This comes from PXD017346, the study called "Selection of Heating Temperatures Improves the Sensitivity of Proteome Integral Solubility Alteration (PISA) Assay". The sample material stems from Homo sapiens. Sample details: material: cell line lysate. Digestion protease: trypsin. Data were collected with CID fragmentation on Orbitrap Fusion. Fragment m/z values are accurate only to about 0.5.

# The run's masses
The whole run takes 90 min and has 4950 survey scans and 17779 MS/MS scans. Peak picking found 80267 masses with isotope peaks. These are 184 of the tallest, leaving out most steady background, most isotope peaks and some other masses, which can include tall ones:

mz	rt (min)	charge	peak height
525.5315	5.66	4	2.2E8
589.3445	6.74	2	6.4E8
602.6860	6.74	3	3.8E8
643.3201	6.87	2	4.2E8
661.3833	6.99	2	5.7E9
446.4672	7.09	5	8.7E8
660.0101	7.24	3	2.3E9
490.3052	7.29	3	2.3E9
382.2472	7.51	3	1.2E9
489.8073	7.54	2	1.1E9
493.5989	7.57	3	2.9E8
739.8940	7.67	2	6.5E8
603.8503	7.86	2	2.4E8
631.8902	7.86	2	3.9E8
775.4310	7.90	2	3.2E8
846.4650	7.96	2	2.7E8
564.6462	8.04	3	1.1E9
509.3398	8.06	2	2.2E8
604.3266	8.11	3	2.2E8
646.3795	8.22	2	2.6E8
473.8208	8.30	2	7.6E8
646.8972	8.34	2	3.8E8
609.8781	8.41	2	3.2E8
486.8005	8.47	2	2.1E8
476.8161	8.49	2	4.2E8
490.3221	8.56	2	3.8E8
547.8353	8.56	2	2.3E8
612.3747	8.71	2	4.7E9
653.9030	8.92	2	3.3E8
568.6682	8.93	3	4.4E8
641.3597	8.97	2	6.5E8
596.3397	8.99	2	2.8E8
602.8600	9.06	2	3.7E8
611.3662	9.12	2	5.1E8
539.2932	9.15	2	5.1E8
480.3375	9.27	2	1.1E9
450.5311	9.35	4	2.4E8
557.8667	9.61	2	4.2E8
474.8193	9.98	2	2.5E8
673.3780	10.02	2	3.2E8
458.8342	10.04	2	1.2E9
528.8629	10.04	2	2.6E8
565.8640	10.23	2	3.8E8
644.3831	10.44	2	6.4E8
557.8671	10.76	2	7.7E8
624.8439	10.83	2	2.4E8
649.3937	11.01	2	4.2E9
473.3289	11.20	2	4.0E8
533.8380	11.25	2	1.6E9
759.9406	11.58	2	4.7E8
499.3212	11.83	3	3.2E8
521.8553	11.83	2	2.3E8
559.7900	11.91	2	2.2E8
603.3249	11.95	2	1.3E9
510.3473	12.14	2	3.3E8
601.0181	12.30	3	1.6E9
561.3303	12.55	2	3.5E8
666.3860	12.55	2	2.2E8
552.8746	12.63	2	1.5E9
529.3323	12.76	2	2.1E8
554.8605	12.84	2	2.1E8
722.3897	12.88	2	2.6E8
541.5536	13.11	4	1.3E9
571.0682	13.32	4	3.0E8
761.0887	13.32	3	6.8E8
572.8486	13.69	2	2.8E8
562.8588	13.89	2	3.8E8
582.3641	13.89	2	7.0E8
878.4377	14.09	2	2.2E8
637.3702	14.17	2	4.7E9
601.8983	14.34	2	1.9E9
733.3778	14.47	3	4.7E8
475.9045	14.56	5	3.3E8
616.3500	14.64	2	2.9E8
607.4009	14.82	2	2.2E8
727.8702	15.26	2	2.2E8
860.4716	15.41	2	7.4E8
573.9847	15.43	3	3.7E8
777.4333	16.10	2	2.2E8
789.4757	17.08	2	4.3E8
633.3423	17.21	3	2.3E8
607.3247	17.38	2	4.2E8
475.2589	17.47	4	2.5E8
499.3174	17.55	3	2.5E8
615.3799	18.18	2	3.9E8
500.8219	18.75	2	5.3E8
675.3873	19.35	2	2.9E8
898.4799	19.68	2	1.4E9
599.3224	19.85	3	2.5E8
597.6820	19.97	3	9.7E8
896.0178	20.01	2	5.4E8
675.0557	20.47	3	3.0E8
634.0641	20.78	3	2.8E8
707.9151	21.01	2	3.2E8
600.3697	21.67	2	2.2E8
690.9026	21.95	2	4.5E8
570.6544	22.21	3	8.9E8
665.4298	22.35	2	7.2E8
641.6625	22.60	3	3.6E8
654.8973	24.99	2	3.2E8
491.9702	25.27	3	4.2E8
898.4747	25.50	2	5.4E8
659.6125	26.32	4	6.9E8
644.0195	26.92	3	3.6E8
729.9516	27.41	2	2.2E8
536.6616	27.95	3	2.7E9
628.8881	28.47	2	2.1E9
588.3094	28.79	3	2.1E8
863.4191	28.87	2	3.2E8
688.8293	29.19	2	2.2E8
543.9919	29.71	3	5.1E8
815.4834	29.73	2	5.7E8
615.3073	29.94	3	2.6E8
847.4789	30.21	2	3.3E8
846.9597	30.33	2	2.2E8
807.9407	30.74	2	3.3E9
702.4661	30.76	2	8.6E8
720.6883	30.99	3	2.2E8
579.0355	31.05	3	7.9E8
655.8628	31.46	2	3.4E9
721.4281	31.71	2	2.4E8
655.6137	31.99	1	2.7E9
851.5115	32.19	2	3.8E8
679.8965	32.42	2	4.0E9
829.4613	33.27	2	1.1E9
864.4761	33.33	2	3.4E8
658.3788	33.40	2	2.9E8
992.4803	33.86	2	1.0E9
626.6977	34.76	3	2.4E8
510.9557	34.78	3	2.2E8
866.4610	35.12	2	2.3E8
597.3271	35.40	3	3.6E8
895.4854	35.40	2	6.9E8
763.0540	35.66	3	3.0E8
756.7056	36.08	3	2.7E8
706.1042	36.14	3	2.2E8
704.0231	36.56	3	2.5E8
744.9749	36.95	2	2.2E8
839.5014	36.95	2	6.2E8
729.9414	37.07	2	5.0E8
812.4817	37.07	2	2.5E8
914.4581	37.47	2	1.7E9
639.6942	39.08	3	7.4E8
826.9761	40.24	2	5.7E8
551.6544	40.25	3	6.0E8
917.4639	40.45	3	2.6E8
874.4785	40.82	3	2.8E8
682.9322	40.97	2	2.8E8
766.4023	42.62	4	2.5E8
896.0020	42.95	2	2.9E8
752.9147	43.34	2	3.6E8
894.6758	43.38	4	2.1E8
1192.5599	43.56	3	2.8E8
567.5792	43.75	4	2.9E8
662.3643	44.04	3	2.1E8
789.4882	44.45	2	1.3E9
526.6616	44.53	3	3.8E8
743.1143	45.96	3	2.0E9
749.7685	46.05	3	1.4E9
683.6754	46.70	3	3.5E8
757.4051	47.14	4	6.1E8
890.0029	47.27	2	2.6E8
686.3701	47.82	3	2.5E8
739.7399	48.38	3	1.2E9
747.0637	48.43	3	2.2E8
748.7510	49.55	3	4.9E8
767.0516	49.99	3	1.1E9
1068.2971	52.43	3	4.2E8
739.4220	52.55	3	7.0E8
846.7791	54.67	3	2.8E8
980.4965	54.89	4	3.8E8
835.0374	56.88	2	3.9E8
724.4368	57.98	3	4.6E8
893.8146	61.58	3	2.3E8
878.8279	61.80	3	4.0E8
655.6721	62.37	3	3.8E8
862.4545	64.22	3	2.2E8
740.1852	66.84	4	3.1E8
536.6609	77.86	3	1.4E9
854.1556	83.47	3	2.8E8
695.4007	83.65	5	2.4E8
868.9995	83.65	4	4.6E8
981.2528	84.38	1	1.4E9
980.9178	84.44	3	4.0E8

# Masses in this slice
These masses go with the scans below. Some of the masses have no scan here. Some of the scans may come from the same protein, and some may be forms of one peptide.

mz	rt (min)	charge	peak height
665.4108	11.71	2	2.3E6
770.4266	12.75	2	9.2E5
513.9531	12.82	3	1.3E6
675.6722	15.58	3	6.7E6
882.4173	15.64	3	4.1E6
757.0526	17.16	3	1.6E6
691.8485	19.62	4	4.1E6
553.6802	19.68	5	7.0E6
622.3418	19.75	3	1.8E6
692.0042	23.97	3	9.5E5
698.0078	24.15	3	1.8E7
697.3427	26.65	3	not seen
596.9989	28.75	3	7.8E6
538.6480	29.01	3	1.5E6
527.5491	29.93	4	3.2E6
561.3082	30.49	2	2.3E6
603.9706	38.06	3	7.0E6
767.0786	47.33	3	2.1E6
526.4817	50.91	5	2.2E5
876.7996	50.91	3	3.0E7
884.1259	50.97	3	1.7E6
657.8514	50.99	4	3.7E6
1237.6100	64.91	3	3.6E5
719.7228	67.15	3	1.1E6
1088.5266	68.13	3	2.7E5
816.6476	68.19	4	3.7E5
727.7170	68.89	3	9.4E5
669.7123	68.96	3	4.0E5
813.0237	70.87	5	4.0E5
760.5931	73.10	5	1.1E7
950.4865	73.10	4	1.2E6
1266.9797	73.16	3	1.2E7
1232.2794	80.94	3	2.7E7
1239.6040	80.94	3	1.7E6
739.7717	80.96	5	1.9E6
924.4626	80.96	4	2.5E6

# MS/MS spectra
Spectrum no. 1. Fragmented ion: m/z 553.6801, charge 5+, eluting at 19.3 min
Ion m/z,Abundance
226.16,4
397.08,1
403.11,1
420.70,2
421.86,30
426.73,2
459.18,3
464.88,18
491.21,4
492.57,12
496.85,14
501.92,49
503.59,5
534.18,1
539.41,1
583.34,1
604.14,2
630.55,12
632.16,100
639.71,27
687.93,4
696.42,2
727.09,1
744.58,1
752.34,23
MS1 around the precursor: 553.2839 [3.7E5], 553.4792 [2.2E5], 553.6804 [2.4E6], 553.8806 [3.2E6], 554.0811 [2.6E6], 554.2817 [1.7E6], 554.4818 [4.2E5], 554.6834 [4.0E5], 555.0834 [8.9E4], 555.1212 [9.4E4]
Top candidate: (+229.16)-LHNFHQLSAPQPC(+57.02)FTFSHPNR
Confidence in the match: good
Next best: nothing close
Protein: Protein arginine N-methyltransferase 5 (PRMT5, O14744)
Matched peaks: y10^3+ = 421.86, b10^3+ = 459.18, y12^3+ = 496.85, b11^3+ = 501.92, b8^2+ = 604.14, b9-H2O^2+ or b14-H2O^3+ = 630.55, y10^2+ = 632.16, b9^2+ = 639.71, b10^2+ = 687.93, b11^2+ = 752.34

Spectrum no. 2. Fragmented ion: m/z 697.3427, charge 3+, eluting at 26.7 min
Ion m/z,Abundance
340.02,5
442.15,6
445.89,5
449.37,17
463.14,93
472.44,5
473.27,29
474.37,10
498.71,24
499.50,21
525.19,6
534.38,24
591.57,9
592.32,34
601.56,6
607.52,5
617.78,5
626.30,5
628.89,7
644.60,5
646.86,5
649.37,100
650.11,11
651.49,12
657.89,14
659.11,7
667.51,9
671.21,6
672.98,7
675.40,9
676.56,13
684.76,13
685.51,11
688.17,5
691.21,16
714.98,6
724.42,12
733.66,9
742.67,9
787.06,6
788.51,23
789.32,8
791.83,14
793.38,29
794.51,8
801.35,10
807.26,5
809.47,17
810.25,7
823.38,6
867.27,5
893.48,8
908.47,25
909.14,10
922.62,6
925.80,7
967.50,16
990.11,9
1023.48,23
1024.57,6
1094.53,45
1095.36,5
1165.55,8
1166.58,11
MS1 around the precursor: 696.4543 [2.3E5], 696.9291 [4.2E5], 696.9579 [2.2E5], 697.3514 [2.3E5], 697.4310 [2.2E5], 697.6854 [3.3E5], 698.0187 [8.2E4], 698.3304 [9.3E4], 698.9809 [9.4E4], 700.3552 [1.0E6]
Top candidate: (+229.16)-QDWEHAAN(+0.98)DVSFATIR
Confidence in the match: firm
Next best: nothing close
Protein: Signal transducer and activator of transcription 1-alpha/beta (STAT1, P42224)
Matched peaks: b5^2+ = 463.14, b2 = 473.27, b2 M+1 = 474.37, b6^2+ = 498.71, b7^2+ = 534.38, b9^2+ = 649.37, b11^2+ = 742.67, b4 = 788.51, b4 M+1 = 789.32, y7 = 793.38, y7 M+1 = 794.51, y14^2+ = 809.47, y8 = 908.47, y9 = 1023.48, y9 M+1 = 1024.57, y10 = 1094.53, y10 M+1 = 1095.36, y11 = 1165.55

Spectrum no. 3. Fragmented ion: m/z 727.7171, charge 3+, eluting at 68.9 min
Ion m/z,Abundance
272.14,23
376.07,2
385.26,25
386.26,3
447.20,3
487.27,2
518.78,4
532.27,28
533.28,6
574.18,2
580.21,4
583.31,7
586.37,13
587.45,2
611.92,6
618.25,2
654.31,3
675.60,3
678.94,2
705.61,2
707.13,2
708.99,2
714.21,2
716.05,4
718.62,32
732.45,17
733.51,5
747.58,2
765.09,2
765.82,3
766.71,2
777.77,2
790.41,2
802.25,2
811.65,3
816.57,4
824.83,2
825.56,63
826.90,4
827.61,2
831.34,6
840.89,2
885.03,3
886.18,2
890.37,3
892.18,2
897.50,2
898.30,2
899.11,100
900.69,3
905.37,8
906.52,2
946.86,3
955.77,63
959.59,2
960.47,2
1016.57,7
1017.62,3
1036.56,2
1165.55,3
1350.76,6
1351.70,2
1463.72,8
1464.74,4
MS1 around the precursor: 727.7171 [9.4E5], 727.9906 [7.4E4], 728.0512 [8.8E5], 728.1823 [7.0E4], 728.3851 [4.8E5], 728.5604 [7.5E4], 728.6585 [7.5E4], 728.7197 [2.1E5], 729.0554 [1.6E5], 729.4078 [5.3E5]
Top candidate: (+229.16)-GSLVFGDMEGQIWFLPR
Confidence in the match: firm
Next best: nothing close
Protein: Vacuolar protein sorting-associated protein 11 homolog (VPS11, Q9H270)
Matched peaks: y2 = 272.14, y3 = 385.26, y3 M+1 = 386.26, b3 = 487.27, b8^2+ = 518.78, y4 = 532.27, y4 M+1 = 533.28, b9^2+ = 583.31, b4 = 586.37, b4 M+1 = 587.45, b10^2+ = 611.92, y5 = 718.62, b12^2+ = 732.45, b6 = 790.41, b13-H2O^2+ = 816.57, b13^2+ = 825.56, y6 = 831.34, b14^2+ = 899.11, b7 = 905.37, b7 M+1 = 906.52, b15^2+ = 955.77, y7 = 959.59, y7 M+1 = 960.47, y8 = 1016.57, y8 M+1 = 1017.62, b8 = 1036.56, b9 = 1165.55, b11 = 1350.76, b11 M+1 = 1351.70, b12 = 1463.72, b12 M+1 = 1464.74

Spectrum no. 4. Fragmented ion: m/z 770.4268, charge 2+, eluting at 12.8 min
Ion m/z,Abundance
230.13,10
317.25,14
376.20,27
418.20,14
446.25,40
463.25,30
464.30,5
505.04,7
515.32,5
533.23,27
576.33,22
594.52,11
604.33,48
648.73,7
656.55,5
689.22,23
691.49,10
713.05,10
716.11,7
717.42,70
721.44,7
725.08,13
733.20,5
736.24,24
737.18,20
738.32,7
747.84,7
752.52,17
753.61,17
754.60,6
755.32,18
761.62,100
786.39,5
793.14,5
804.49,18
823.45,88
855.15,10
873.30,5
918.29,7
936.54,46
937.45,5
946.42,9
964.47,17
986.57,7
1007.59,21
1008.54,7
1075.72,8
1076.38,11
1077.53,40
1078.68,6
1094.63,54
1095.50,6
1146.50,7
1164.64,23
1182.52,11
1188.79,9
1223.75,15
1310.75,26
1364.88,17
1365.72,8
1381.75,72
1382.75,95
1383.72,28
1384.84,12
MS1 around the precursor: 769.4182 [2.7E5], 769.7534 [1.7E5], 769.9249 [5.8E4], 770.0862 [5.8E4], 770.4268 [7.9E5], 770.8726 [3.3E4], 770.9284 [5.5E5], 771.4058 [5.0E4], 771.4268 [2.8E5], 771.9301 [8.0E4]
Top candidate: (+229.16)-SESALSC(+57.02)LSK(+229.16)
Confidence in the match: firm
Next best: nothing close
Protein: ATP-dependent RNA helicase DDX24 (DDX24, Q9GZR7)
Matched peaks: b1 = 317.25, y1 = 376.20, a2 = 418.20, b2 = 446.25, y2 = 463.25, y2 M+1 = 464.30, b3-H2O = 515.32, b3 = 533.23, y3 or a4 = 576.33, b4 = 604.33, b5 = 717.42, p-H2O^2+ = 761.62, b6-H2O = 786.39, b6 = 804.49, y5 = 823.45, y6 = 936.54, y6 M+1 = 937.45, b7-H2O = 946.42, b7 = 964.47, y7 = 1007.59, y7 M+1 = 1008.54, b8 = 1077.53, b8 M+1 = 1078.68, y8 = 1094.63, y8 M+1 = 1095.50, b9-H2O = 1146.50, b9 = 1164.64, y9 = 1223.75

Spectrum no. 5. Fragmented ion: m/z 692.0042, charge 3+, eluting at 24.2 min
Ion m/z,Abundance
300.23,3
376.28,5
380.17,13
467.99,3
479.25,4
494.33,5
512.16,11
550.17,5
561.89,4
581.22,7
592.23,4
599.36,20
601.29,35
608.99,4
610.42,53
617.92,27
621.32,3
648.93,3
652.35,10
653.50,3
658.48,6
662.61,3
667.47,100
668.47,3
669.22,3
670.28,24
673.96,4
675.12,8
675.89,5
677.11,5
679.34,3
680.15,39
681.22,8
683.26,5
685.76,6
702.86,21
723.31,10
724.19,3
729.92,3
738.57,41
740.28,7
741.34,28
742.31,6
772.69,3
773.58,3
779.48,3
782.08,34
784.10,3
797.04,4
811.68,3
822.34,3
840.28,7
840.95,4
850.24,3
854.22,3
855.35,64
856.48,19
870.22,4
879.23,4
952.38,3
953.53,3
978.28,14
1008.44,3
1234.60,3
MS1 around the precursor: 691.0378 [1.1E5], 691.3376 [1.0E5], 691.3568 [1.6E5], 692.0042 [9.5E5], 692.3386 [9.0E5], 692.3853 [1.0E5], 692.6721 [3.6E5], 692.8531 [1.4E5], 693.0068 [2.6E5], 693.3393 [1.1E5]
Top candidate: (+229.16)-YFEADPPGQVAASPDPT(-18.01)T
Confidence in the match: tentative
Next best: (+229.16)-YFEADPPGQVAASPD(-18.01)PTT (speculative); (+229.16)-YFEADPPGQVAASPDPTT(-18.01) (speculative)
Protein: 5-hydroxymethyl-dUMP N-hydrolase (DNPH1, O43598)
Matched peaks, taking the likeliest candidate: y3 = 300.23, y5 = 512.16, y6-H2O = 581.22, y6 = 599.36, b9^2+ = 617.92, b10^2+ = 667.47, b3 = 669.22, y7 = 670.28, b11^2+ = 702.86, y8-H2O = 723.31, y8-H2O M+1 = 724.19, b12^2+ = 738.57, b4 = 740.28, y8 = 741.34, y8 M+1 = 742.31, b13^2+ = 782.08, y9 = 840.28, b5 = 855.35, b5 M+1 = 856.48, b6 = 952.38, b17^2+ = 978.28, y11-NH3 = 1008.44, b9 = 1234.60

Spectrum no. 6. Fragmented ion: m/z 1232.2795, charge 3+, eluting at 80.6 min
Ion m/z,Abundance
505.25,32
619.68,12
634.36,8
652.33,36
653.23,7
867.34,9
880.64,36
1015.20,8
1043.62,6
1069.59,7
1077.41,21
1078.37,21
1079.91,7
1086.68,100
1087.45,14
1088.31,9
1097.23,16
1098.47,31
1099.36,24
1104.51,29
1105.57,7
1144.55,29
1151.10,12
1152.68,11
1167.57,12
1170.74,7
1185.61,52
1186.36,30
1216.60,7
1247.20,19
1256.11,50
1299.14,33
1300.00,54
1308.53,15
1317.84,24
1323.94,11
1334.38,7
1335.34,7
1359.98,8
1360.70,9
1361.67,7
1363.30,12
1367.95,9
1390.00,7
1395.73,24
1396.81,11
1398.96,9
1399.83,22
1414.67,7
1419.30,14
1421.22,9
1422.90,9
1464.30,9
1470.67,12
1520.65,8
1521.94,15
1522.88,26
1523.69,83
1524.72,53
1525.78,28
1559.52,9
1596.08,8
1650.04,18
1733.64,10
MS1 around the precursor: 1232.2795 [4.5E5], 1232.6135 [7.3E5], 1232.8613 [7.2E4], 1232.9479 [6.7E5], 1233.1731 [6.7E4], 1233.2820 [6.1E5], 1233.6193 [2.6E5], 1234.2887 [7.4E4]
Top candidate: (+229.16)-GYEDYLQSPLQPLMDNLESQTYEVFEK(+229.16)
Confidence in the match: firm
Next best: nothing close
Protein: Protein arginine N-methyltransferase 5 (PRMT5, O14744)
Matched peaks: y2 = 505.25, y3-H2O = 634.36, y3 = 652.33, y3 M+1 = 653.23, b13^2+ = 867.34, y5 = 880.64, y6 = 1043.62, y16^2+ = 1086.68, b7 = 1098.47, b7 M+1 = 1099.36, b17^2+ = 1104.51, y7 = 1144.55, b8-H2O = 1167.57, b8 = 1185.61, y19^2+ = 1256.11, y20^2+ = 1299.14, b21-H2O^2+ = 1317.84, y21^2+ = 1363.30, b10 = 1395.73, b10 M+1 = 1396.81, y10-H2O = 1470.67, b11 = 1523.69, b11 M+1 = 1524.72, b25^2+ = 1596.08

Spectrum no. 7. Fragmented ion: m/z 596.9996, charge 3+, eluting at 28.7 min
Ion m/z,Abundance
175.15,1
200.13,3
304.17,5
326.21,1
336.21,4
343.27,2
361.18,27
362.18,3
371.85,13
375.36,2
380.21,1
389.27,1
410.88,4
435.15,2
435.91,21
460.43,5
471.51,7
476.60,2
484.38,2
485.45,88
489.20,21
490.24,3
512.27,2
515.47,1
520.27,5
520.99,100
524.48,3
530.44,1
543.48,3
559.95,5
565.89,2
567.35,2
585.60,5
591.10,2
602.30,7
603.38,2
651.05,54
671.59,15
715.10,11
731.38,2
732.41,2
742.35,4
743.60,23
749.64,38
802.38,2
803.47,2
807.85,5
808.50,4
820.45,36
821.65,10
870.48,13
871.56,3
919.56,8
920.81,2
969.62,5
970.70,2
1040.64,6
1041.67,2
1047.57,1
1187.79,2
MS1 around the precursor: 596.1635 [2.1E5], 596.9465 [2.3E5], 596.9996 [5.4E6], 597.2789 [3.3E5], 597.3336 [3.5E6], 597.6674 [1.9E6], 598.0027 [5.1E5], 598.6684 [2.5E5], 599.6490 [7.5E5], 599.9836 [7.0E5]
Top candidate: (+229.16)-AELQAQVAFLQGER
Confidence in the match: firm
Next best: nothing close
Protein: Striatin-4 (STRN4, Q9NRL3)
Matched peaks: y1 = 175.15, y2 = 304.17, y3-H2O = 343.27, y3 = 361.18, y3 M+1 = 362.18, b5^2+ = 371.85, y6^2+ = 375.36, y7^2+ = 410.88, b6^2+ = 435.91, y8^2+ = 460.43, b7^2+ = 485.45, y4 = 489.20, y4 M+1 = 490.24, b8^2+ = 520.99, y9^2+ = 524.48, b3 = 543.48, y10^2+ = 559.95, y5 = 602.30, y5 M+1 = 603.38, b10^2+ = 651.05, y12-H2O^2+ or b4 = 671.59, b11^2+ = 715.10, b5 = 742.35, b12^2+ = 743.60, y6 = 749.64, y7-NH3 = 803.47, b13^2+ = 807.85, y7 = 820.45, b6 = 870.48, b6 M+1 = 871.56, y8 = 919.56, b7 = 969.62, b7 M+1 = 970.70, b8 = 1040.64, b8 M+1 = 1041.67, y9 = 1047.57

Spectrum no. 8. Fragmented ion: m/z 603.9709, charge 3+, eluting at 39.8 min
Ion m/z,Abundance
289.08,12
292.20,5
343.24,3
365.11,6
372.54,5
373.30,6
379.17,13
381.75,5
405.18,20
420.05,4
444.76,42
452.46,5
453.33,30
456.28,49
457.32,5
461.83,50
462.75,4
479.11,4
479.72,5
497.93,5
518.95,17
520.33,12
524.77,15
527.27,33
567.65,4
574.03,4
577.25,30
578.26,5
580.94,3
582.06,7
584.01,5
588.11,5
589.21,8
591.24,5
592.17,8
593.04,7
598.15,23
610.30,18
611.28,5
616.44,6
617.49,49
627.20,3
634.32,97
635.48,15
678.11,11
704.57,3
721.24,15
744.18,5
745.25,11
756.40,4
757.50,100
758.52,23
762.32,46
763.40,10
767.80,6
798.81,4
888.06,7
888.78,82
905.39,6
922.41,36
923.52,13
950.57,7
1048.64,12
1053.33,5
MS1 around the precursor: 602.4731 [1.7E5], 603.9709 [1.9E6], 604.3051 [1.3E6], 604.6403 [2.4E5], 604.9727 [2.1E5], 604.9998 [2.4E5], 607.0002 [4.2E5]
Top candidate: (+229.16)-IIPGFMC(+57.02)QGGDFT(-18.01)R
Confidence in the match: fair
Next best: (+229.16)-IIPGFMC(+57.02)QGGD(-18.01)FTR (speculative)
Protein: Peptidyl-prolyl cis-trans isomerase A (PPIA, P62937) (or a close relative)
Matched peaks, taking the likeliest candidate: y5^2+ = 289.08, b1 = 343.24, y7^2+ = 381.75, y3 = 405.18, b6^2+ = 444.76, b2 = 456.28, b2 M+1 = 457.32, y8^2+ = 461.83, y4 = 520.33, b7^2+ = 524.77, y9^2+ = 527.27, y5 = 577.25, y5 M+1 = 578.26, p-H2O^3+ = 598.15, b4 = 610.30, b4 M+1 = 611.28, b9^2+ = 617.49, y6 = 634.32, y6 M+1 = 635.48, y12^2+ = 678.11, y7-NH3 = 745.25, b5 = 757.50, b5 M+1 = 758.52, y7 = 762.32, y7 M+1 = 763.40, b6 = 888.78, y8 = 922.41, y8 M+1 = 923.52, b7 = 1048.64, y9 = 1053.33

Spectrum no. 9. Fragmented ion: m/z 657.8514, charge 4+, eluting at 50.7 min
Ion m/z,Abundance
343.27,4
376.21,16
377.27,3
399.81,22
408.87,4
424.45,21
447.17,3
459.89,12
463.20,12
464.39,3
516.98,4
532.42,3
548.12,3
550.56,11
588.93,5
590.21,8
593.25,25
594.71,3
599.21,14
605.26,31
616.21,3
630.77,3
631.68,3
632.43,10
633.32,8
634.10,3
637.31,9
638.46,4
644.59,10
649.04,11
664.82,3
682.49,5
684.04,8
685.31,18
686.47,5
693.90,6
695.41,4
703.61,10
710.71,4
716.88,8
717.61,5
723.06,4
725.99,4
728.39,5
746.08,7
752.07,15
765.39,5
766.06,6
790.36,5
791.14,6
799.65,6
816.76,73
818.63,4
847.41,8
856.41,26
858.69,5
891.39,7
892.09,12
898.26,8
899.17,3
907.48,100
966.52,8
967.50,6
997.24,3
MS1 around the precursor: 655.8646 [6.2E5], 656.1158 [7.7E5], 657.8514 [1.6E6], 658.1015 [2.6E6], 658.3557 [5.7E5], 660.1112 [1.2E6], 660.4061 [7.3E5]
Top candidate: (+229.16)-DDGVSIPGEYTSFLAPISSSK(+229.16)
Confidence in the match: firm
Next best: nothing close
Protein: Protein arginine N-methyltransferase 5 (PRMT5, O14744)
Matched peaks: y1 = 376.21, y1 M+1 = 377.27, y6^2+ = 424.45, y2 = 463.20, y2 M+1 = 464.39, b4 = 616.21, y4 = 637.31, y4 M+1 = 638.46, y11^2+ = 684.04, b5-H2O = 685.31, b5-H2O M+1 = 686.47, y12^2+ = 765.39, y6 = 847.41, b14^2+ = 856.41, y15^2+ = 907.48

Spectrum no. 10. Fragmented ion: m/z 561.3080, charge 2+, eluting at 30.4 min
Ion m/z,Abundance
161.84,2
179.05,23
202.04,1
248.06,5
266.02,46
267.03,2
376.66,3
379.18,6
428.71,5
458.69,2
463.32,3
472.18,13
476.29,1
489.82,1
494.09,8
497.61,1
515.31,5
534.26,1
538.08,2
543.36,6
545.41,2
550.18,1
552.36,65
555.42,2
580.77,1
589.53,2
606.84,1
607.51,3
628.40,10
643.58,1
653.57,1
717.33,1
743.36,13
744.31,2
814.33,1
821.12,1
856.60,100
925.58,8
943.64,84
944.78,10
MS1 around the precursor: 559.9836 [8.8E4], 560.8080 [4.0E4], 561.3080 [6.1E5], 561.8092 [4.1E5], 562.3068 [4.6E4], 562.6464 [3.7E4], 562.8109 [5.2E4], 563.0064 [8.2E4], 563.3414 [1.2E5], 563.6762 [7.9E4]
Top candidate: (+229.16)-ATILDLSC(+57.02)
Confidence in the match: firm
Next best: nothing close
Protein: Leucine-rich repeat-containing protein 59 (LRRC59, Q96AG4)
Matched peaks: y1 = 179.05, y2-H2O = 248.06, y2 = 266.02, y3 = 379.18, y4 = 494.09, b3 = 515.31, p-H2O^2+ = 552.36, y5 = 607.51, b4 = 628.40, b5 = 743.36, b5 M+1 = 744.31, b6 = 856.60, b7-H2O = 925.58, b7 = 943.64, b7 M+1 = 944.78

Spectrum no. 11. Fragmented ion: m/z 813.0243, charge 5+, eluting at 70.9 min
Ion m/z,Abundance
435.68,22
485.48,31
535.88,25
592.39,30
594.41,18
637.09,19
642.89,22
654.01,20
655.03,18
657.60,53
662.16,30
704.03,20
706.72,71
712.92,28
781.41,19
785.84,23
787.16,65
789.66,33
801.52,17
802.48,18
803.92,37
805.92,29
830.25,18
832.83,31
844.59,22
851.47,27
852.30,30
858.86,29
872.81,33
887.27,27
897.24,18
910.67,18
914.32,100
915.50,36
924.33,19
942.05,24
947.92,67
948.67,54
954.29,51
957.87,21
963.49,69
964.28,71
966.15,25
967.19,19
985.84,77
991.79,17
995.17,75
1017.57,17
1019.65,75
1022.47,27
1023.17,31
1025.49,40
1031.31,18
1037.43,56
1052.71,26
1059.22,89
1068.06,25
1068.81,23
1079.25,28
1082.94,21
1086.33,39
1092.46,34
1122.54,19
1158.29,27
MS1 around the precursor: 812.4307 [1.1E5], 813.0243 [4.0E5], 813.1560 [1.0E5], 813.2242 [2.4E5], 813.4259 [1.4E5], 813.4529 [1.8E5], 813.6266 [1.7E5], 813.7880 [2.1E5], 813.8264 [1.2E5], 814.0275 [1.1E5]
Top candidate: (+229.16)-TLDEVTVTIPHDIYVFGTQENSVGDREWLDLLR via the M+1 peak
Confidence in the match: fair
Next best: nothing close
Protein: Phosphatidylinositol 3,4,5-trisphosphate 5-phosphatase 2 (INPPL1, O15357), if the peptide is right
Matched peaks: y14^2+ = 851.47, b14^2+ = 914.32, b15^2+ = 963.49, y16^2+ = 966.15, y25^3+ = 991.79, y26^3+ = 1025.49, b16^2+ = 1037.43, y18^2+ = 1068.06

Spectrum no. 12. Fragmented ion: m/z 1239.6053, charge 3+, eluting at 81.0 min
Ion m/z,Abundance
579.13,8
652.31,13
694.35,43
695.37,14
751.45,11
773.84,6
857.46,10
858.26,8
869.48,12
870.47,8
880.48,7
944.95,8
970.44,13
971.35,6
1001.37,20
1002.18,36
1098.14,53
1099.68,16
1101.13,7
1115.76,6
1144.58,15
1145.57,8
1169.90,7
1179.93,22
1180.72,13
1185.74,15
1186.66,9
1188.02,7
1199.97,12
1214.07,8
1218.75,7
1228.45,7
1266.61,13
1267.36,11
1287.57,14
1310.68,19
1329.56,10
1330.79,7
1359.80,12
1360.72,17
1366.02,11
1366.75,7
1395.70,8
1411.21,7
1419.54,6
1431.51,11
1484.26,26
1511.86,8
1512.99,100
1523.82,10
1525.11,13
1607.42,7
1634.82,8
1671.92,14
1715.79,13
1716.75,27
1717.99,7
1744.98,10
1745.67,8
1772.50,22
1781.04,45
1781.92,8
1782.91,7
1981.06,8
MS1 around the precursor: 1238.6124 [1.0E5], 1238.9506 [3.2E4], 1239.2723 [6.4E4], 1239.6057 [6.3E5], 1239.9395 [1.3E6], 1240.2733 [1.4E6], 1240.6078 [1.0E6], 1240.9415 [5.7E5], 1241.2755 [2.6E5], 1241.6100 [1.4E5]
Compared with scan 6, the neutral mass is about 21.98 Da heavier. The peaks in common include that scan's b10, b11, y3, y5 and y7. Shifted by that mass, divided by the ion's charge: scan 6's y19^2+ to 1266.61.
Top candidate: (+229.16)-GYEDYLQSPLQPLMDNLESQTYEVFEK(+229.16) + a sodium ion in place of a proton (+21.982 Da) (site open)
Confidence in the match: good
Next best: nothing close
Protein: Protein arginine N-methyltransferase 5 (PRMT5, O14744)
Matched peaks: b3 = 579.13, y3 = 652.31, b4 = 694.35, b4 M+1 = 695.37, y4 = 751.45, b5 = 857.46, y5 = 880.48, b6 = 970.44, b6 M+1 = 971.35, b15^2+ = 1001.37, y7 = 1144.58, y7 M+1 = 1145.57, b18^2+ = 1179.93, b19-H2O^2+ = 1214.07, y19^2+ = 1266.61, b20^2+ = 1287.57, y9 = 1359.80, b10 = 1395.70, b11 = 1523.82, y12 = 1715.79

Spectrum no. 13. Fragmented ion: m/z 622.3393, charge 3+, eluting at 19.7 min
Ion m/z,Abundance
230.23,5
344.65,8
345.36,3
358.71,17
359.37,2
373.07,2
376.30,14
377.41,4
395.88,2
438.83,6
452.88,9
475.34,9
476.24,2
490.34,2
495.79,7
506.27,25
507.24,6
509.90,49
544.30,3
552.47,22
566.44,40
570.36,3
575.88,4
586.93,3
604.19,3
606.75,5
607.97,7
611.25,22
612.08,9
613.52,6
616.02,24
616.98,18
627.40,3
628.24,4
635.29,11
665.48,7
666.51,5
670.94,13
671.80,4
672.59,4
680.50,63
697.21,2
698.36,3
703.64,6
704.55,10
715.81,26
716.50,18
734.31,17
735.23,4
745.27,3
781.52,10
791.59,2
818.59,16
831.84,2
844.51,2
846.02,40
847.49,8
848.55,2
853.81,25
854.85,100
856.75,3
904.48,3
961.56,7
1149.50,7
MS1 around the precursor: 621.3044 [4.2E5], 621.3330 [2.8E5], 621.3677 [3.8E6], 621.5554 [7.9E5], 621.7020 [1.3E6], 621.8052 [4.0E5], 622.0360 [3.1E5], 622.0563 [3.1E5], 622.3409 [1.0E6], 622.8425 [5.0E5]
Top candidate: (+229.16)-K(+229.16)EGMNIVEAMER
Confidence in the match: firm
Next best: nothing close
Protein: Peptidyl-prolyl cis-trans isomerase A (PPIA, P62937)
Matched peaks: b2^2+ or y6-H2O^2+ = 358.71, b4^2+ = 452.88, y4 = 506.27, y4 M+1 = 507.24, b5^2+ = 509.90, b6^2+ = 566.44, b7^2+ = 616.02, y5 = 635.29, b8^2+ = 680.50, b9^2+ = 715.81, b2 = 716.50, y6 = 734.31, y6 M+1 = 735.23, b10^2+ = 781.52, b11^2+ = 846.02, y7 = 847.49, y7 M+1 = 848.55, b4 = 904.48, y8 = 961.56, y10 = 1149.50

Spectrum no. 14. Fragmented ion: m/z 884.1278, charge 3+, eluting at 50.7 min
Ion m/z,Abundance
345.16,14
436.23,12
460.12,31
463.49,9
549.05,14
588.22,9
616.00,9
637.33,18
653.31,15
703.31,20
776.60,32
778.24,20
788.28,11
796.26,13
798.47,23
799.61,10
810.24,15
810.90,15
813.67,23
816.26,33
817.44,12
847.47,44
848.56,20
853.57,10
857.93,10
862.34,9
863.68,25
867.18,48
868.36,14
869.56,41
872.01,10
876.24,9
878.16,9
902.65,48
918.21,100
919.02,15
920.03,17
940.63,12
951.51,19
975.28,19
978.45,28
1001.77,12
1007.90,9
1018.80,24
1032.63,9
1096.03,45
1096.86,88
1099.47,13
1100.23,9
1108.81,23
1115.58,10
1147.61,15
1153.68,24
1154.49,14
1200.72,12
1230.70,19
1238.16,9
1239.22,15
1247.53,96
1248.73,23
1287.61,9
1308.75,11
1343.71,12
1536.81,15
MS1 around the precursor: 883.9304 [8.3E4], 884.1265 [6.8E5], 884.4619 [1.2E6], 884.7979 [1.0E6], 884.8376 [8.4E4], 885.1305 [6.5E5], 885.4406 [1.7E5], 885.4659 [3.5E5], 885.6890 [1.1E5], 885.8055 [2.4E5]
Top candidate: unidentified

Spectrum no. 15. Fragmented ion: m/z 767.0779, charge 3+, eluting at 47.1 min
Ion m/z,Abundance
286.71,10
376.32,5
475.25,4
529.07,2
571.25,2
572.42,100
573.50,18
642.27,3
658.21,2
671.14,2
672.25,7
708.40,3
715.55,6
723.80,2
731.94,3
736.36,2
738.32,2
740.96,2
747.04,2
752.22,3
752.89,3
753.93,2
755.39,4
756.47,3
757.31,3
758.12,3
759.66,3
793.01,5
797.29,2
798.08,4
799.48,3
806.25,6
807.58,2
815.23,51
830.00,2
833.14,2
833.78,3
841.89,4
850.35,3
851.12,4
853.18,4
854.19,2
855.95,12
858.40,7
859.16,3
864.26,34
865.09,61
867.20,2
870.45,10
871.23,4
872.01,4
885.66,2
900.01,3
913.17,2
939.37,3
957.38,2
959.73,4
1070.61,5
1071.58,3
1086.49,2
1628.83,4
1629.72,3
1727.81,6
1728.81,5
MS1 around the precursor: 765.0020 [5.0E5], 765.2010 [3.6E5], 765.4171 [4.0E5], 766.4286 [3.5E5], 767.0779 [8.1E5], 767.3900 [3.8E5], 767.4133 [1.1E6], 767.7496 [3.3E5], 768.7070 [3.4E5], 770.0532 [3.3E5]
Top candidate: LDGNELDLSLSDLNEVPVK(+229.16)
Confidence in the match: firm
Next best: nothing close
Protein: Leucine-rich repeat-containing protein 59 (LRRC59, Q96AG4)
Matched peaks: y3^2+ = 286.71, y1 = 376.32, y2 = 475.25, y3 = 572.42, y3 M+1 = 573.50, b6 = 642.27, y11^2+ = 715.55, b7 = 757.31, b15^2+ = 815.23, b16^2+ = 864.26, b8 = 870.45, b9 = 957.38, b10 = 1070.61, b10 M+1 = 1071.58, b15 = 1628.83, b15 M+1 = 1629.72, b16 = 1727.81, b16 M+1 = 1728.81

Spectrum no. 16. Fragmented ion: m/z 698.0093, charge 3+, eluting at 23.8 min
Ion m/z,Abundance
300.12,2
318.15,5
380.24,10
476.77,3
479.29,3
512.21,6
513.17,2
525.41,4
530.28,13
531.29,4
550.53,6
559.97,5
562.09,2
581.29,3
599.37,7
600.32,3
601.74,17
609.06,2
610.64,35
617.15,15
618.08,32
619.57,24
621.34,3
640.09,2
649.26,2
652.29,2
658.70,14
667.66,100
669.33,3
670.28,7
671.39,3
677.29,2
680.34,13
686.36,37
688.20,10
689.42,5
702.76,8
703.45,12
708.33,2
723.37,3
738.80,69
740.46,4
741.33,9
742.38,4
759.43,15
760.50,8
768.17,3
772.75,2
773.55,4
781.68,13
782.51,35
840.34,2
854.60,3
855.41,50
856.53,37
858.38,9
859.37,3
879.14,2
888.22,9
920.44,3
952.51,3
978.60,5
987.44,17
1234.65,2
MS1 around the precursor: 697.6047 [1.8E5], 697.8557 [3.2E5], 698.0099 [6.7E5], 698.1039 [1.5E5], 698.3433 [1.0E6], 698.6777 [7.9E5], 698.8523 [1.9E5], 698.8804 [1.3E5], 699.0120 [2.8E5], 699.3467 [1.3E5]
Top candidate: (+229.16)-YFEADPPGQVAASPDPTT
Confidence in the match: firm
Next best: nothing close
Protein: 5-hydroxymethyl-dUMP N-hydrolase (DNPH1, O43598)
Matched peaks: y3 = 318.15, y5 = 530.28, y5 M+1 = 531.29, y6 = 617.15, b9^2+ = 618.08, b10^2+ = 667.66, b3 = 669.33, y7-H2O = 670.28, y7-H2O M+1 = 671.39, y7 = 688.20, b11^2+ = 702.76, b12^2+ = 738.80, b4 = 740.46, y8-H2O = 741.33, y8-H2O M+1 = 742.38, y8 = 759.43, y8 M+1 = 760.50, b13^2+ = 781.68, b5 = 855.41, y9 = 858.38, y9 M+1 = 859.37, b15^2+ = 888.22, b6 = 952.51, b17^2+ = 987.44, b9 = 1234.65

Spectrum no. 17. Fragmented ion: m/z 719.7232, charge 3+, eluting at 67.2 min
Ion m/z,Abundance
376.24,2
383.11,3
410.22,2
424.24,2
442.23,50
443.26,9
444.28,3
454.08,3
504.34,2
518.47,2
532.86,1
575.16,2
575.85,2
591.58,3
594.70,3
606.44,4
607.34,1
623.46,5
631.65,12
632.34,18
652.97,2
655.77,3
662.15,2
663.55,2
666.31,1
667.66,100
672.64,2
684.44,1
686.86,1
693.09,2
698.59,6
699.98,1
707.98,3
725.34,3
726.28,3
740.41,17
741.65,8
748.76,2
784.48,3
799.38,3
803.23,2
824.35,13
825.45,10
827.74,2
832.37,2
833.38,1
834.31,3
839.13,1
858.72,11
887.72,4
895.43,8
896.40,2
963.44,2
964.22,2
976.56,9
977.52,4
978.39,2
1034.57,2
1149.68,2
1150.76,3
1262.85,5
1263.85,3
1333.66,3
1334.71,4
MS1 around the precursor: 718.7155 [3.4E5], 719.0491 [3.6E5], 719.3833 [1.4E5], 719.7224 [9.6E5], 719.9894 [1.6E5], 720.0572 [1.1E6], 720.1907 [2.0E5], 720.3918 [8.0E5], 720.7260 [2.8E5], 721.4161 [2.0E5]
Top candidate: (+229.16)-VNPTVFFDIAVDGE(-18.01)PLGR
Confidence in the match: tentative
Next best: (+229.16)-VNPTVFFDIAVD(-18.01)GEPLGR (tentative)
Protein: Peptidyl-prolyl cis-trans isomerase A (PPIA, P62937)
Matched peaks, taking the likeliest candidate: y4 = 442.23, b9^2+ = 632.34, b10^2+ = 667.66, b11-H2O^2+ = 707.98, y7 = 725.34, b5 = 740.41, y8 = 824.35, b14^2+ = 858.72, y9 = 895.43, y9 M+1 = 896.40, b7 = 1034.57, b8 = 1149.68, b10 = 1333.66

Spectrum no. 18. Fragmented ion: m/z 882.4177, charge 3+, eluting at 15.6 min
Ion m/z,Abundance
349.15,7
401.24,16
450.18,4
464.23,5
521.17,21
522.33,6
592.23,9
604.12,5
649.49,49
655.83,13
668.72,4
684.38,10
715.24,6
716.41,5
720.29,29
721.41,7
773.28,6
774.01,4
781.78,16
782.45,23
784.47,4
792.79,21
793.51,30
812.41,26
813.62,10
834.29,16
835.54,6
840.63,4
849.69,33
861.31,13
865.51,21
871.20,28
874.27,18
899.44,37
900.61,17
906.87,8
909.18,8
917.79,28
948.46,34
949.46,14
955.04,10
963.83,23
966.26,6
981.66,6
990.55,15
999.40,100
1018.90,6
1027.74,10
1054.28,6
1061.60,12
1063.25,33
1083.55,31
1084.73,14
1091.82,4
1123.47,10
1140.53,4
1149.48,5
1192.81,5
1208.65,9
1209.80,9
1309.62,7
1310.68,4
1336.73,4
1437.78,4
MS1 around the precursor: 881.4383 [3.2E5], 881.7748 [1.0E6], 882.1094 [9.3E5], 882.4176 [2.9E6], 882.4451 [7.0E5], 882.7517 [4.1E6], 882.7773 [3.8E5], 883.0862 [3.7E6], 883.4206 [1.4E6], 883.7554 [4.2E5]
Top candidate: (+229.16)-GNPGEQSPSPEQFINNAGAGDSSR
Confidence in the match: firm
Next best: nothing close
Protein: Centrosomal protein of 41 kDa (CEP41, Q9BYV8)
Matched peaks: y3 = 349.15, b2 = 401.24, y4 = 464.23, y5 = 521.17, y5 M+1 = 522.33, y6 = 592.23, y7 = 649.49, y13^2+ = 668.72, b5 = 684.38, y8 = 720.29, y8 M+1 = 721.41, y15^2+ = 781.78, b13^2+ = 792.79, b6 = 812.41, y9 = 834.29, b14-H2O^2+ = 840.63, b14^2+ = 849.69, y17^2+ = 874.27, b7 = 899.44, b7 M+1 = 900.61, y18^2+ = 917.79, y10 = 948.46, y10 M+1 = 949.46, b16^2+ = 963.83, y19^2+ = 981.66, b17^2+ = 999.40, b18^2+ = 1027.74, y11 = 1061.60, b19^2+ = 1063.25, b9 = 1083.55, b9 M+1 = 1084.73, b20^2+ = 1091.82, y22^2+ = 1123.47, b22^2+ = 1192.81, y12 = 1208.65, b11 = 1309.62, b11 M+1 = 1310.68, y13 = 1336.73, b12 = 1437.78

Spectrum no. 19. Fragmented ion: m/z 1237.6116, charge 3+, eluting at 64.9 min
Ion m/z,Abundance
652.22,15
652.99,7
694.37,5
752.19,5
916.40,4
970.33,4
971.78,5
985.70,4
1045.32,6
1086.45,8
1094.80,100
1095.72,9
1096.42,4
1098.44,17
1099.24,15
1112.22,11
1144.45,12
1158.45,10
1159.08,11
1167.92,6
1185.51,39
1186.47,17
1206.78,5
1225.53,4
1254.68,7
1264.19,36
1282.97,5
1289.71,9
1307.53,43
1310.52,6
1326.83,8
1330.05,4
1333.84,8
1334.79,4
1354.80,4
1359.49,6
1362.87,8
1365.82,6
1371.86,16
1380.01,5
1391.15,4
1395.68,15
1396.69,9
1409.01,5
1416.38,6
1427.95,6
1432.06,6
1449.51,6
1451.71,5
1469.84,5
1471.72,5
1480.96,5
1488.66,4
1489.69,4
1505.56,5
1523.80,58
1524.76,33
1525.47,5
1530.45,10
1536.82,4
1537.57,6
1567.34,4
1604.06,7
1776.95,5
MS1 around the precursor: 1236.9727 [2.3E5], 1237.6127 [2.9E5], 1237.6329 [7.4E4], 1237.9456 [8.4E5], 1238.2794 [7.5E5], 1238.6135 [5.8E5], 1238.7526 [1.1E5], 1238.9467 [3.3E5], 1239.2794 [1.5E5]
Against scan 6, this peptide measures about 16.00 Da heavier. The peaks in common include that scan's b7, b8, b10, b11, y3 and y7. Shifted by that mass, divided by the ion's charge: scan 6's b17^2+ to 1112.22, y16^2+ to 1094.80, y20^2+ to 1307.53.
Top candidate: (+229.16)-GYEDYLQSPLQPLM(+15.99)DNLESQTYEVFEK(+229.16)
Confidence in the match: firm
Next best: nothing close
Protein: Protein arginine N-methyltransferase 5 (PRMT5, O14744)
Matched peaks: y3 = 652.22, b4 = 694.37, b6 = 970.33, y16^2+ = 1094.80, b7 = 1098.44, b7 M+1 = 1099.24, b17^2+ = 1112.22, y7 = 1144.45, y17^2+ = 1158.45, b8 = 1185.51, b8 M+1 = 1186.47, y20^2+ = 1307.53, y9 = 1359.49, b10 = 1395.68, b10 M+1 = 1396.69, y22^2+ = 1427.95, y10 = 1488.66, y10 M+1 = 1489.69, b11 = 1523.80, b11 M+1 = 1524.76, b24^2+ = 1530.45

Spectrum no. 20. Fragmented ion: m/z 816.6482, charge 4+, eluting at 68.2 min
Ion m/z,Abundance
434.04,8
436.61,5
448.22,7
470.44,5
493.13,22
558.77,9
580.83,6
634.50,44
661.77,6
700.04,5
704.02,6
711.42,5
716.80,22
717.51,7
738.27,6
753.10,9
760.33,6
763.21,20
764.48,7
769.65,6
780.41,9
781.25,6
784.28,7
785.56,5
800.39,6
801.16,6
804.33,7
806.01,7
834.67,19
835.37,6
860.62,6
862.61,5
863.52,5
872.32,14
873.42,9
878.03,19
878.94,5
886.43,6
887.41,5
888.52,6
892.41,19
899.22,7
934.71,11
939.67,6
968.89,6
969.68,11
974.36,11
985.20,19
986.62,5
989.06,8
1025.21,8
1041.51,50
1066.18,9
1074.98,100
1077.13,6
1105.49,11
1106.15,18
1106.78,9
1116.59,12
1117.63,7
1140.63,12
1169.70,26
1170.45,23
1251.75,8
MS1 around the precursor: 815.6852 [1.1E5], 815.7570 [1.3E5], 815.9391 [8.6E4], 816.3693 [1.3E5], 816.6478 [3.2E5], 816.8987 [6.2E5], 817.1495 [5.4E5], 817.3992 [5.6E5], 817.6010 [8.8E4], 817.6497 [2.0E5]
Top candidate: (+229.16)-GFPPEDLMPLAAAYGHALEQYEGESWR
Confidence in the match: firm
Next best: nothing close
Protein: Endoplasmic reticulum protein SC65 (P3H4, Q92791)
Matched peaks: b2 = 434.04, y3 = 448.22, b8^2+ = 558.77, y5 = 634.50, y19^3+ = 716.80, y12^2+ = 753.10, y6 = 763.21, b6 = 872.32, b6 M+1 = 873.42, y17^2+ = 969.68, b18^2+ = 1041.51, y19^2+ = 1074.98, b19^2+ = 1105.49, b8 = 1116.59, b8 M+1 = 1117.63, b20^2+ = 1169.70

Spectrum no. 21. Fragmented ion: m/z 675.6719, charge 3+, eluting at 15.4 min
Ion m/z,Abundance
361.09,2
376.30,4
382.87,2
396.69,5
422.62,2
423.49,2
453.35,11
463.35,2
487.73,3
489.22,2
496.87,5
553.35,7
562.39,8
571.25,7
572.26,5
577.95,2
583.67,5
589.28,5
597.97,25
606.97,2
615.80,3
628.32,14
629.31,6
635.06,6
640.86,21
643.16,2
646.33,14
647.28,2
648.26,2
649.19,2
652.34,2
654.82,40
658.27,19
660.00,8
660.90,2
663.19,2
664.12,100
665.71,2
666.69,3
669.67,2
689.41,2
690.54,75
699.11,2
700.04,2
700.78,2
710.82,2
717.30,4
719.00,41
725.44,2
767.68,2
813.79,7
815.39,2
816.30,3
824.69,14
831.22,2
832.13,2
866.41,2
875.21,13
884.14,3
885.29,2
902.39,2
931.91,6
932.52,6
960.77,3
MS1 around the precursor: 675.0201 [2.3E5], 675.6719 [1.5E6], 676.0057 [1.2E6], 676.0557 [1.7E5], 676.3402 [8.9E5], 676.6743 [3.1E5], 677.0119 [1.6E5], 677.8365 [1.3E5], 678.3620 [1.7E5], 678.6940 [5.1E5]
Top candidate: (+229.16)-HTGPGILSMANAGPNTNGS
Confidence in the match: firm
Next best: nothing close
Protein: Peptidyl-prolyl cis-trans isomerase A (PPIA, P62937)
Matched peaks: b7^2+ = 453.35, b9^2+ = 562.39, y6-H2O = 571.25, y6 = 589.28, b10^2+ = 597.97, y7-H2O = 628.32, y7 = 646.33, y7 M+1 = 647.28, b11^2+ = 654.82, b12^2+ = 690.54, y8 = 717.30, b13^2+ = 719.00, b15^2+ = 824.69, y9 = 831.22, b16^2+ = 875.21, y10 = 902.39

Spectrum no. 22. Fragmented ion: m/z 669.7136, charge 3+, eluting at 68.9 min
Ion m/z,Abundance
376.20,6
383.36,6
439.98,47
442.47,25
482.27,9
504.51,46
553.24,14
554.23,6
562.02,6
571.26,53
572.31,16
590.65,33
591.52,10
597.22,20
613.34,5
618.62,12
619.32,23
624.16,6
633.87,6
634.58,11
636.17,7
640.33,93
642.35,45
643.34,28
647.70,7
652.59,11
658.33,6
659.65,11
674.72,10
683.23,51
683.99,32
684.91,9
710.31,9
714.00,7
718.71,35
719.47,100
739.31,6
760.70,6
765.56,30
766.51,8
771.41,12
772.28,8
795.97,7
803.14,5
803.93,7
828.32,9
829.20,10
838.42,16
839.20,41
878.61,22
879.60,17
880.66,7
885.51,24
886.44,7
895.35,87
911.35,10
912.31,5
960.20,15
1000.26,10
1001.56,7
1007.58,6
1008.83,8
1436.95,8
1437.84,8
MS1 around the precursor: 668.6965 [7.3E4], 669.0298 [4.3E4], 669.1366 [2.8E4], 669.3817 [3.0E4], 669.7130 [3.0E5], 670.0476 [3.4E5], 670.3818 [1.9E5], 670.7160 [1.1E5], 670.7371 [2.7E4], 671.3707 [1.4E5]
Top candidate: (+229.16)-LVPLLLEDGGEAPAALEA
Confidence in the match: firm
Next best: nothing close
Protein: Cytoplasmic dynein 1 heavy chain 1 (DYNC1H1, Q14204)
Matched peaks: b6^2+ = 439.98, b2 = 442.47, b7^2+ = 504.51, y6-H2O = 553.24, y6-H2O M+1 = 554.23, y6 = 571.26, y6 M+1 = 572.31, b9^2+ = 590.65, b10^2+ = 619.32, y7 = 642.35, b4 = 652.59, b11^2+ = 683.23, b12^2+ = 718.71, b5 = 765.56, b5 M+1 = 766.51, y8 = 771.41, b14^2+ = 803.14, y9 = 828.32, b15^2+ = 838.42, b6 = 878.61, y10 = 885.51, y10 M+1 = 886.44, b16^2+ = 895.35, b7 = 1007.58, b12 = 1436.95, b12 M+1 = 1437.84

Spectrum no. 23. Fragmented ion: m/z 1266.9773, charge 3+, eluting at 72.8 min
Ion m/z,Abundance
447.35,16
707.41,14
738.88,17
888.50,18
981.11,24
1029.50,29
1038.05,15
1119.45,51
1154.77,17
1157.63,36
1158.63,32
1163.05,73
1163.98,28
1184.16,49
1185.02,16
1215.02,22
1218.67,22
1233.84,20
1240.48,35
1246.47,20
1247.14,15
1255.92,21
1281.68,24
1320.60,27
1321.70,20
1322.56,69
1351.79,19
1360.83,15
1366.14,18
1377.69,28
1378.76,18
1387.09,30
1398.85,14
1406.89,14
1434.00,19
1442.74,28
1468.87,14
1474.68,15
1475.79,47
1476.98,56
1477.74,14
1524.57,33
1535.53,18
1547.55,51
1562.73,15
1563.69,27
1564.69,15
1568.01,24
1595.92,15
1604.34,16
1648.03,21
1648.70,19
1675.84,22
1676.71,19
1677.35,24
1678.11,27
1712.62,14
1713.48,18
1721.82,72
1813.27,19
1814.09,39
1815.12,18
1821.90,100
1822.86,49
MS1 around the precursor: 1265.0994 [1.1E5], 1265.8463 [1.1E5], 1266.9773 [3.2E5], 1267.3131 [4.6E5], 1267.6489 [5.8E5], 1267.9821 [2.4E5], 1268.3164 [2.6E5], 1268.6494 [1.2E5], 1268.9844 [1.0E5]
Top candidate: (+229.16)-EFC(+57.02)SYLQYLEYLSQNRPPPNAYELFAK(+229.16)
Confidence in the match: firm
Next best: nothing close
Protein: Protein arginine N-methyltransferase 5 (PRMT5, O14744)
Matched peaks: y2 = 447.35, y4 = 707.41, y15^2+ = 981.11, b6 = 1029.50, y16^2+ = 1038.05, y17^2+ = 1119.45, b7 = 1157.63, b7 M+1 = 1158.63, b16^2+ = 1163.05, y19^2+ = 1240.48, y9 = 1281.68, b8 = 1320.60, y10-H2O = 1360.83, y10 = 1378.76, y22^2+ = 1442.74, y11 = 1475.79, b10 = 1562.73, b26^2+ or y26-NH3^2+ = 1712.62, b12-NH3 = 1821.90, b12-NH3 M+1 = 1822.86

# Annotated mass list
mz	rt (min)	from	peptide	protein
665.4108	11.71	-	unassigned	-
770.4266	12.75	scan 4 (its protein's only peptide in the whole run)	(+229.16)-SESALSC(+57.02)LSK(+229.16)	DDX24 (rests on one peptide)
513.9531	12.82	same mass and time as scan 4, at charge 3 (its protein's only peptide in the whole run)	(+229.16)-SESALSC(+57.02)LSK(+229.16)	DDX24 (rests on one peptide)
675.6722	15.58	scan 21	(+229.16)-HTGPGILSMANAGPNTNGS	PPIA
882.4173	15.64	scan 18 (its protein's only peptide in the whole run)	(+229.16)-GNPGEQSPSPEQFINNAGAGDSSR	CEP41 (rests on one peptide)
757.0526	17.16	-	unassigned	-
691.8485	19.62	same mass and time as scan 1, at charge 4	(+229.16)-LHNFHQLSAPQPC(+57.02)FTFSHPNR	PRMT5
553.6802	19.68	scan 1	(+229.16)-LHNFHQLSAPQPC(+57.02)FTFSHPNR	PRMT5
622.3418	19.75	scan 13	(+229.16)-K(+229.16)EGMNIVEAMER	PPIA
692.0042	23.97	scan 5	(+229.16)-YFEADPPGQVAASPDPT(-18.01)T (site uncertain)	DNPH1
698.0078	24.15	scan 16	(+229.16)-YFEADPPGQVAASPDPTT	DNPH1
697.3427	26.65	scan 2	(+229.16)-QDWEHAAN(+0.98)DVSFATIR	STAT1
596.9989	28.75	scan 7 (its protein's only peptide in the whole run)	(+229.16)-AELQAQVAFLQGER	STRN4 (rests on one peptide)
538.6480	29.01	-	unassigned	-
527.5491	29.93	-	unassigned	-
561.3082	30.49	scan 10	(+229.16)-ATILDLSC(+57.02)	LRRC59
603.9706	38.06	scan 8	(+229.16)-IIPGFMC(+57.02)QGGDFT(-18.01)R (site uncertain)	PPIA (or a close relative)
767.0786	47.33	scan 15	LDGNELDLSLSDLNEVPVK(+229.16)	LRRC59
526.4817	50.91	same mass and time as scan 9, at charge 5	(+229.16)-DDGVSIPGEYTSFLAPISSSK(+229.16)	PRMT5
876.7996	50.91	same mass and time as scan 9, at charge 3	(+229.16)-DDGVSIPGEYTSFLAPISSSK(+229.16)	PRMT5
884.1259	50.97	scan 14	unassigned	-
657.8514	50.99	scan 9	(+229.16)-DDGVSIPGEYTSFLAPISSSK(+229.16)	PRMT5
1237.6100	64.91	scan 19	(+229.16)-GYEDYLQSPLQPLM(+15.99)DNLESQTYEVFEK(+229.16)	PRMT5
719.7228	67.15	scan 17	(+229.16)-VNPTVFFDIAVDGE(-18.01)PLGR (site uncertain)	PPIA
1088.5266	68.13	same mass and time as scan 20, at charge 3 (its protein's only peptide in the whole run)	(+229.16)-GFPPEDLMPLAAAYGHALEQYEGESWR	P3H4 (rests on one peptide)
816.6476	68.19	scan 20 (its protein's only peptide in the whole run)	(+229.16)-GFPPEDLMPLAAAYGHALEQYEGESWR	P3H4 (rests on one peptide)
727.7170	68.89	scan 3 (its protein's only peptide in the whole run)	(+229.16)-GSLVFGDMEGQIWFLPR	VPS11 (rests on one peptide)
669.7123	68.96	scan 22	(+229.16)-LVPLLLEDGGEAPAALEA	DYNC1H1
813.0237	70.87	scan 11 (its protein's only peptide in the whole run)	(+229.16)-TLDEVTVTIPHDIYVFGTQENSVGDREWLDLLR via the M+1 peak (uncertain)	INPPL1, if the peptide is right (rests on one peptide)
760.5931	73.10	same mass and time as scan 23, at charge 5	(+229.16)-EFC(+57.02)SYLQYLEYLSQNRPPPNAYELFAK(+229.16)	PRMT5
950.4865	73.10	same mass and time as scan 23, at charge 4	(+229.16)-EFC(+57.02)SYLQYLEYLSQNRPPPNAYELFAK(+229.16)	PRMT5
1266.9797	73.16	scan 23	(+229.16)-EFC(+57.02)SYLQYLEYLSQNRPPPNAYELFAK(+229.16)	PRMT5
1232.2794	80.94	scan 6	(+229.16)-GYEDYLQSPLQPLMDNLESQTYEVFEK(+229.16)	PRMT5
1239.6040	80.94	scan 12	(+229.16)-GYEDYLQSPLQPLMDNLESQTYEVFEK(+229.16) and a sodium ion in place of a proton (+21.982 Da), position not fixed by the fragments	PRMT5
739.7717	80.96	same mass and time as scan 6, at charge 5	(+229.16)-GYEDYLQSPLQPLMDNLESQTYEVFEK(+229.16)	PRMT5
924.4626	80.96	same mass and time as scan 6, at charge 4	(+229.16)-GYEDYLQSPLQPLMDNLESQTYEVFEK(+229.16)	PRMT5

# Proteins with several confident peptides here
- Scans 1, 6, 9, 12, 19 and 23: 4 peptides of Protein arginine N-methyltransferase 5 (PRMT5, O14744). These scans cover residues 276-329, 459-479 and 506-526 of its 637 residues.
- Scans 8, 13, 17 and 21: 4 peptides of Peptidyl-prolyl cis-trans isomerase A (PPIA, P62937). These scans cover residues 2-19, 56-69, 92-110 and 133-144 of its 165 residues. 1 of the peptides could also come from a close relative.
- Scans 10 and 15: 2 peptides of Leucine-rich repeat-containing protein 59 (LRRC59, Q96AG4). These scans cover residues 15-33 and 41-48 of its 307 residues.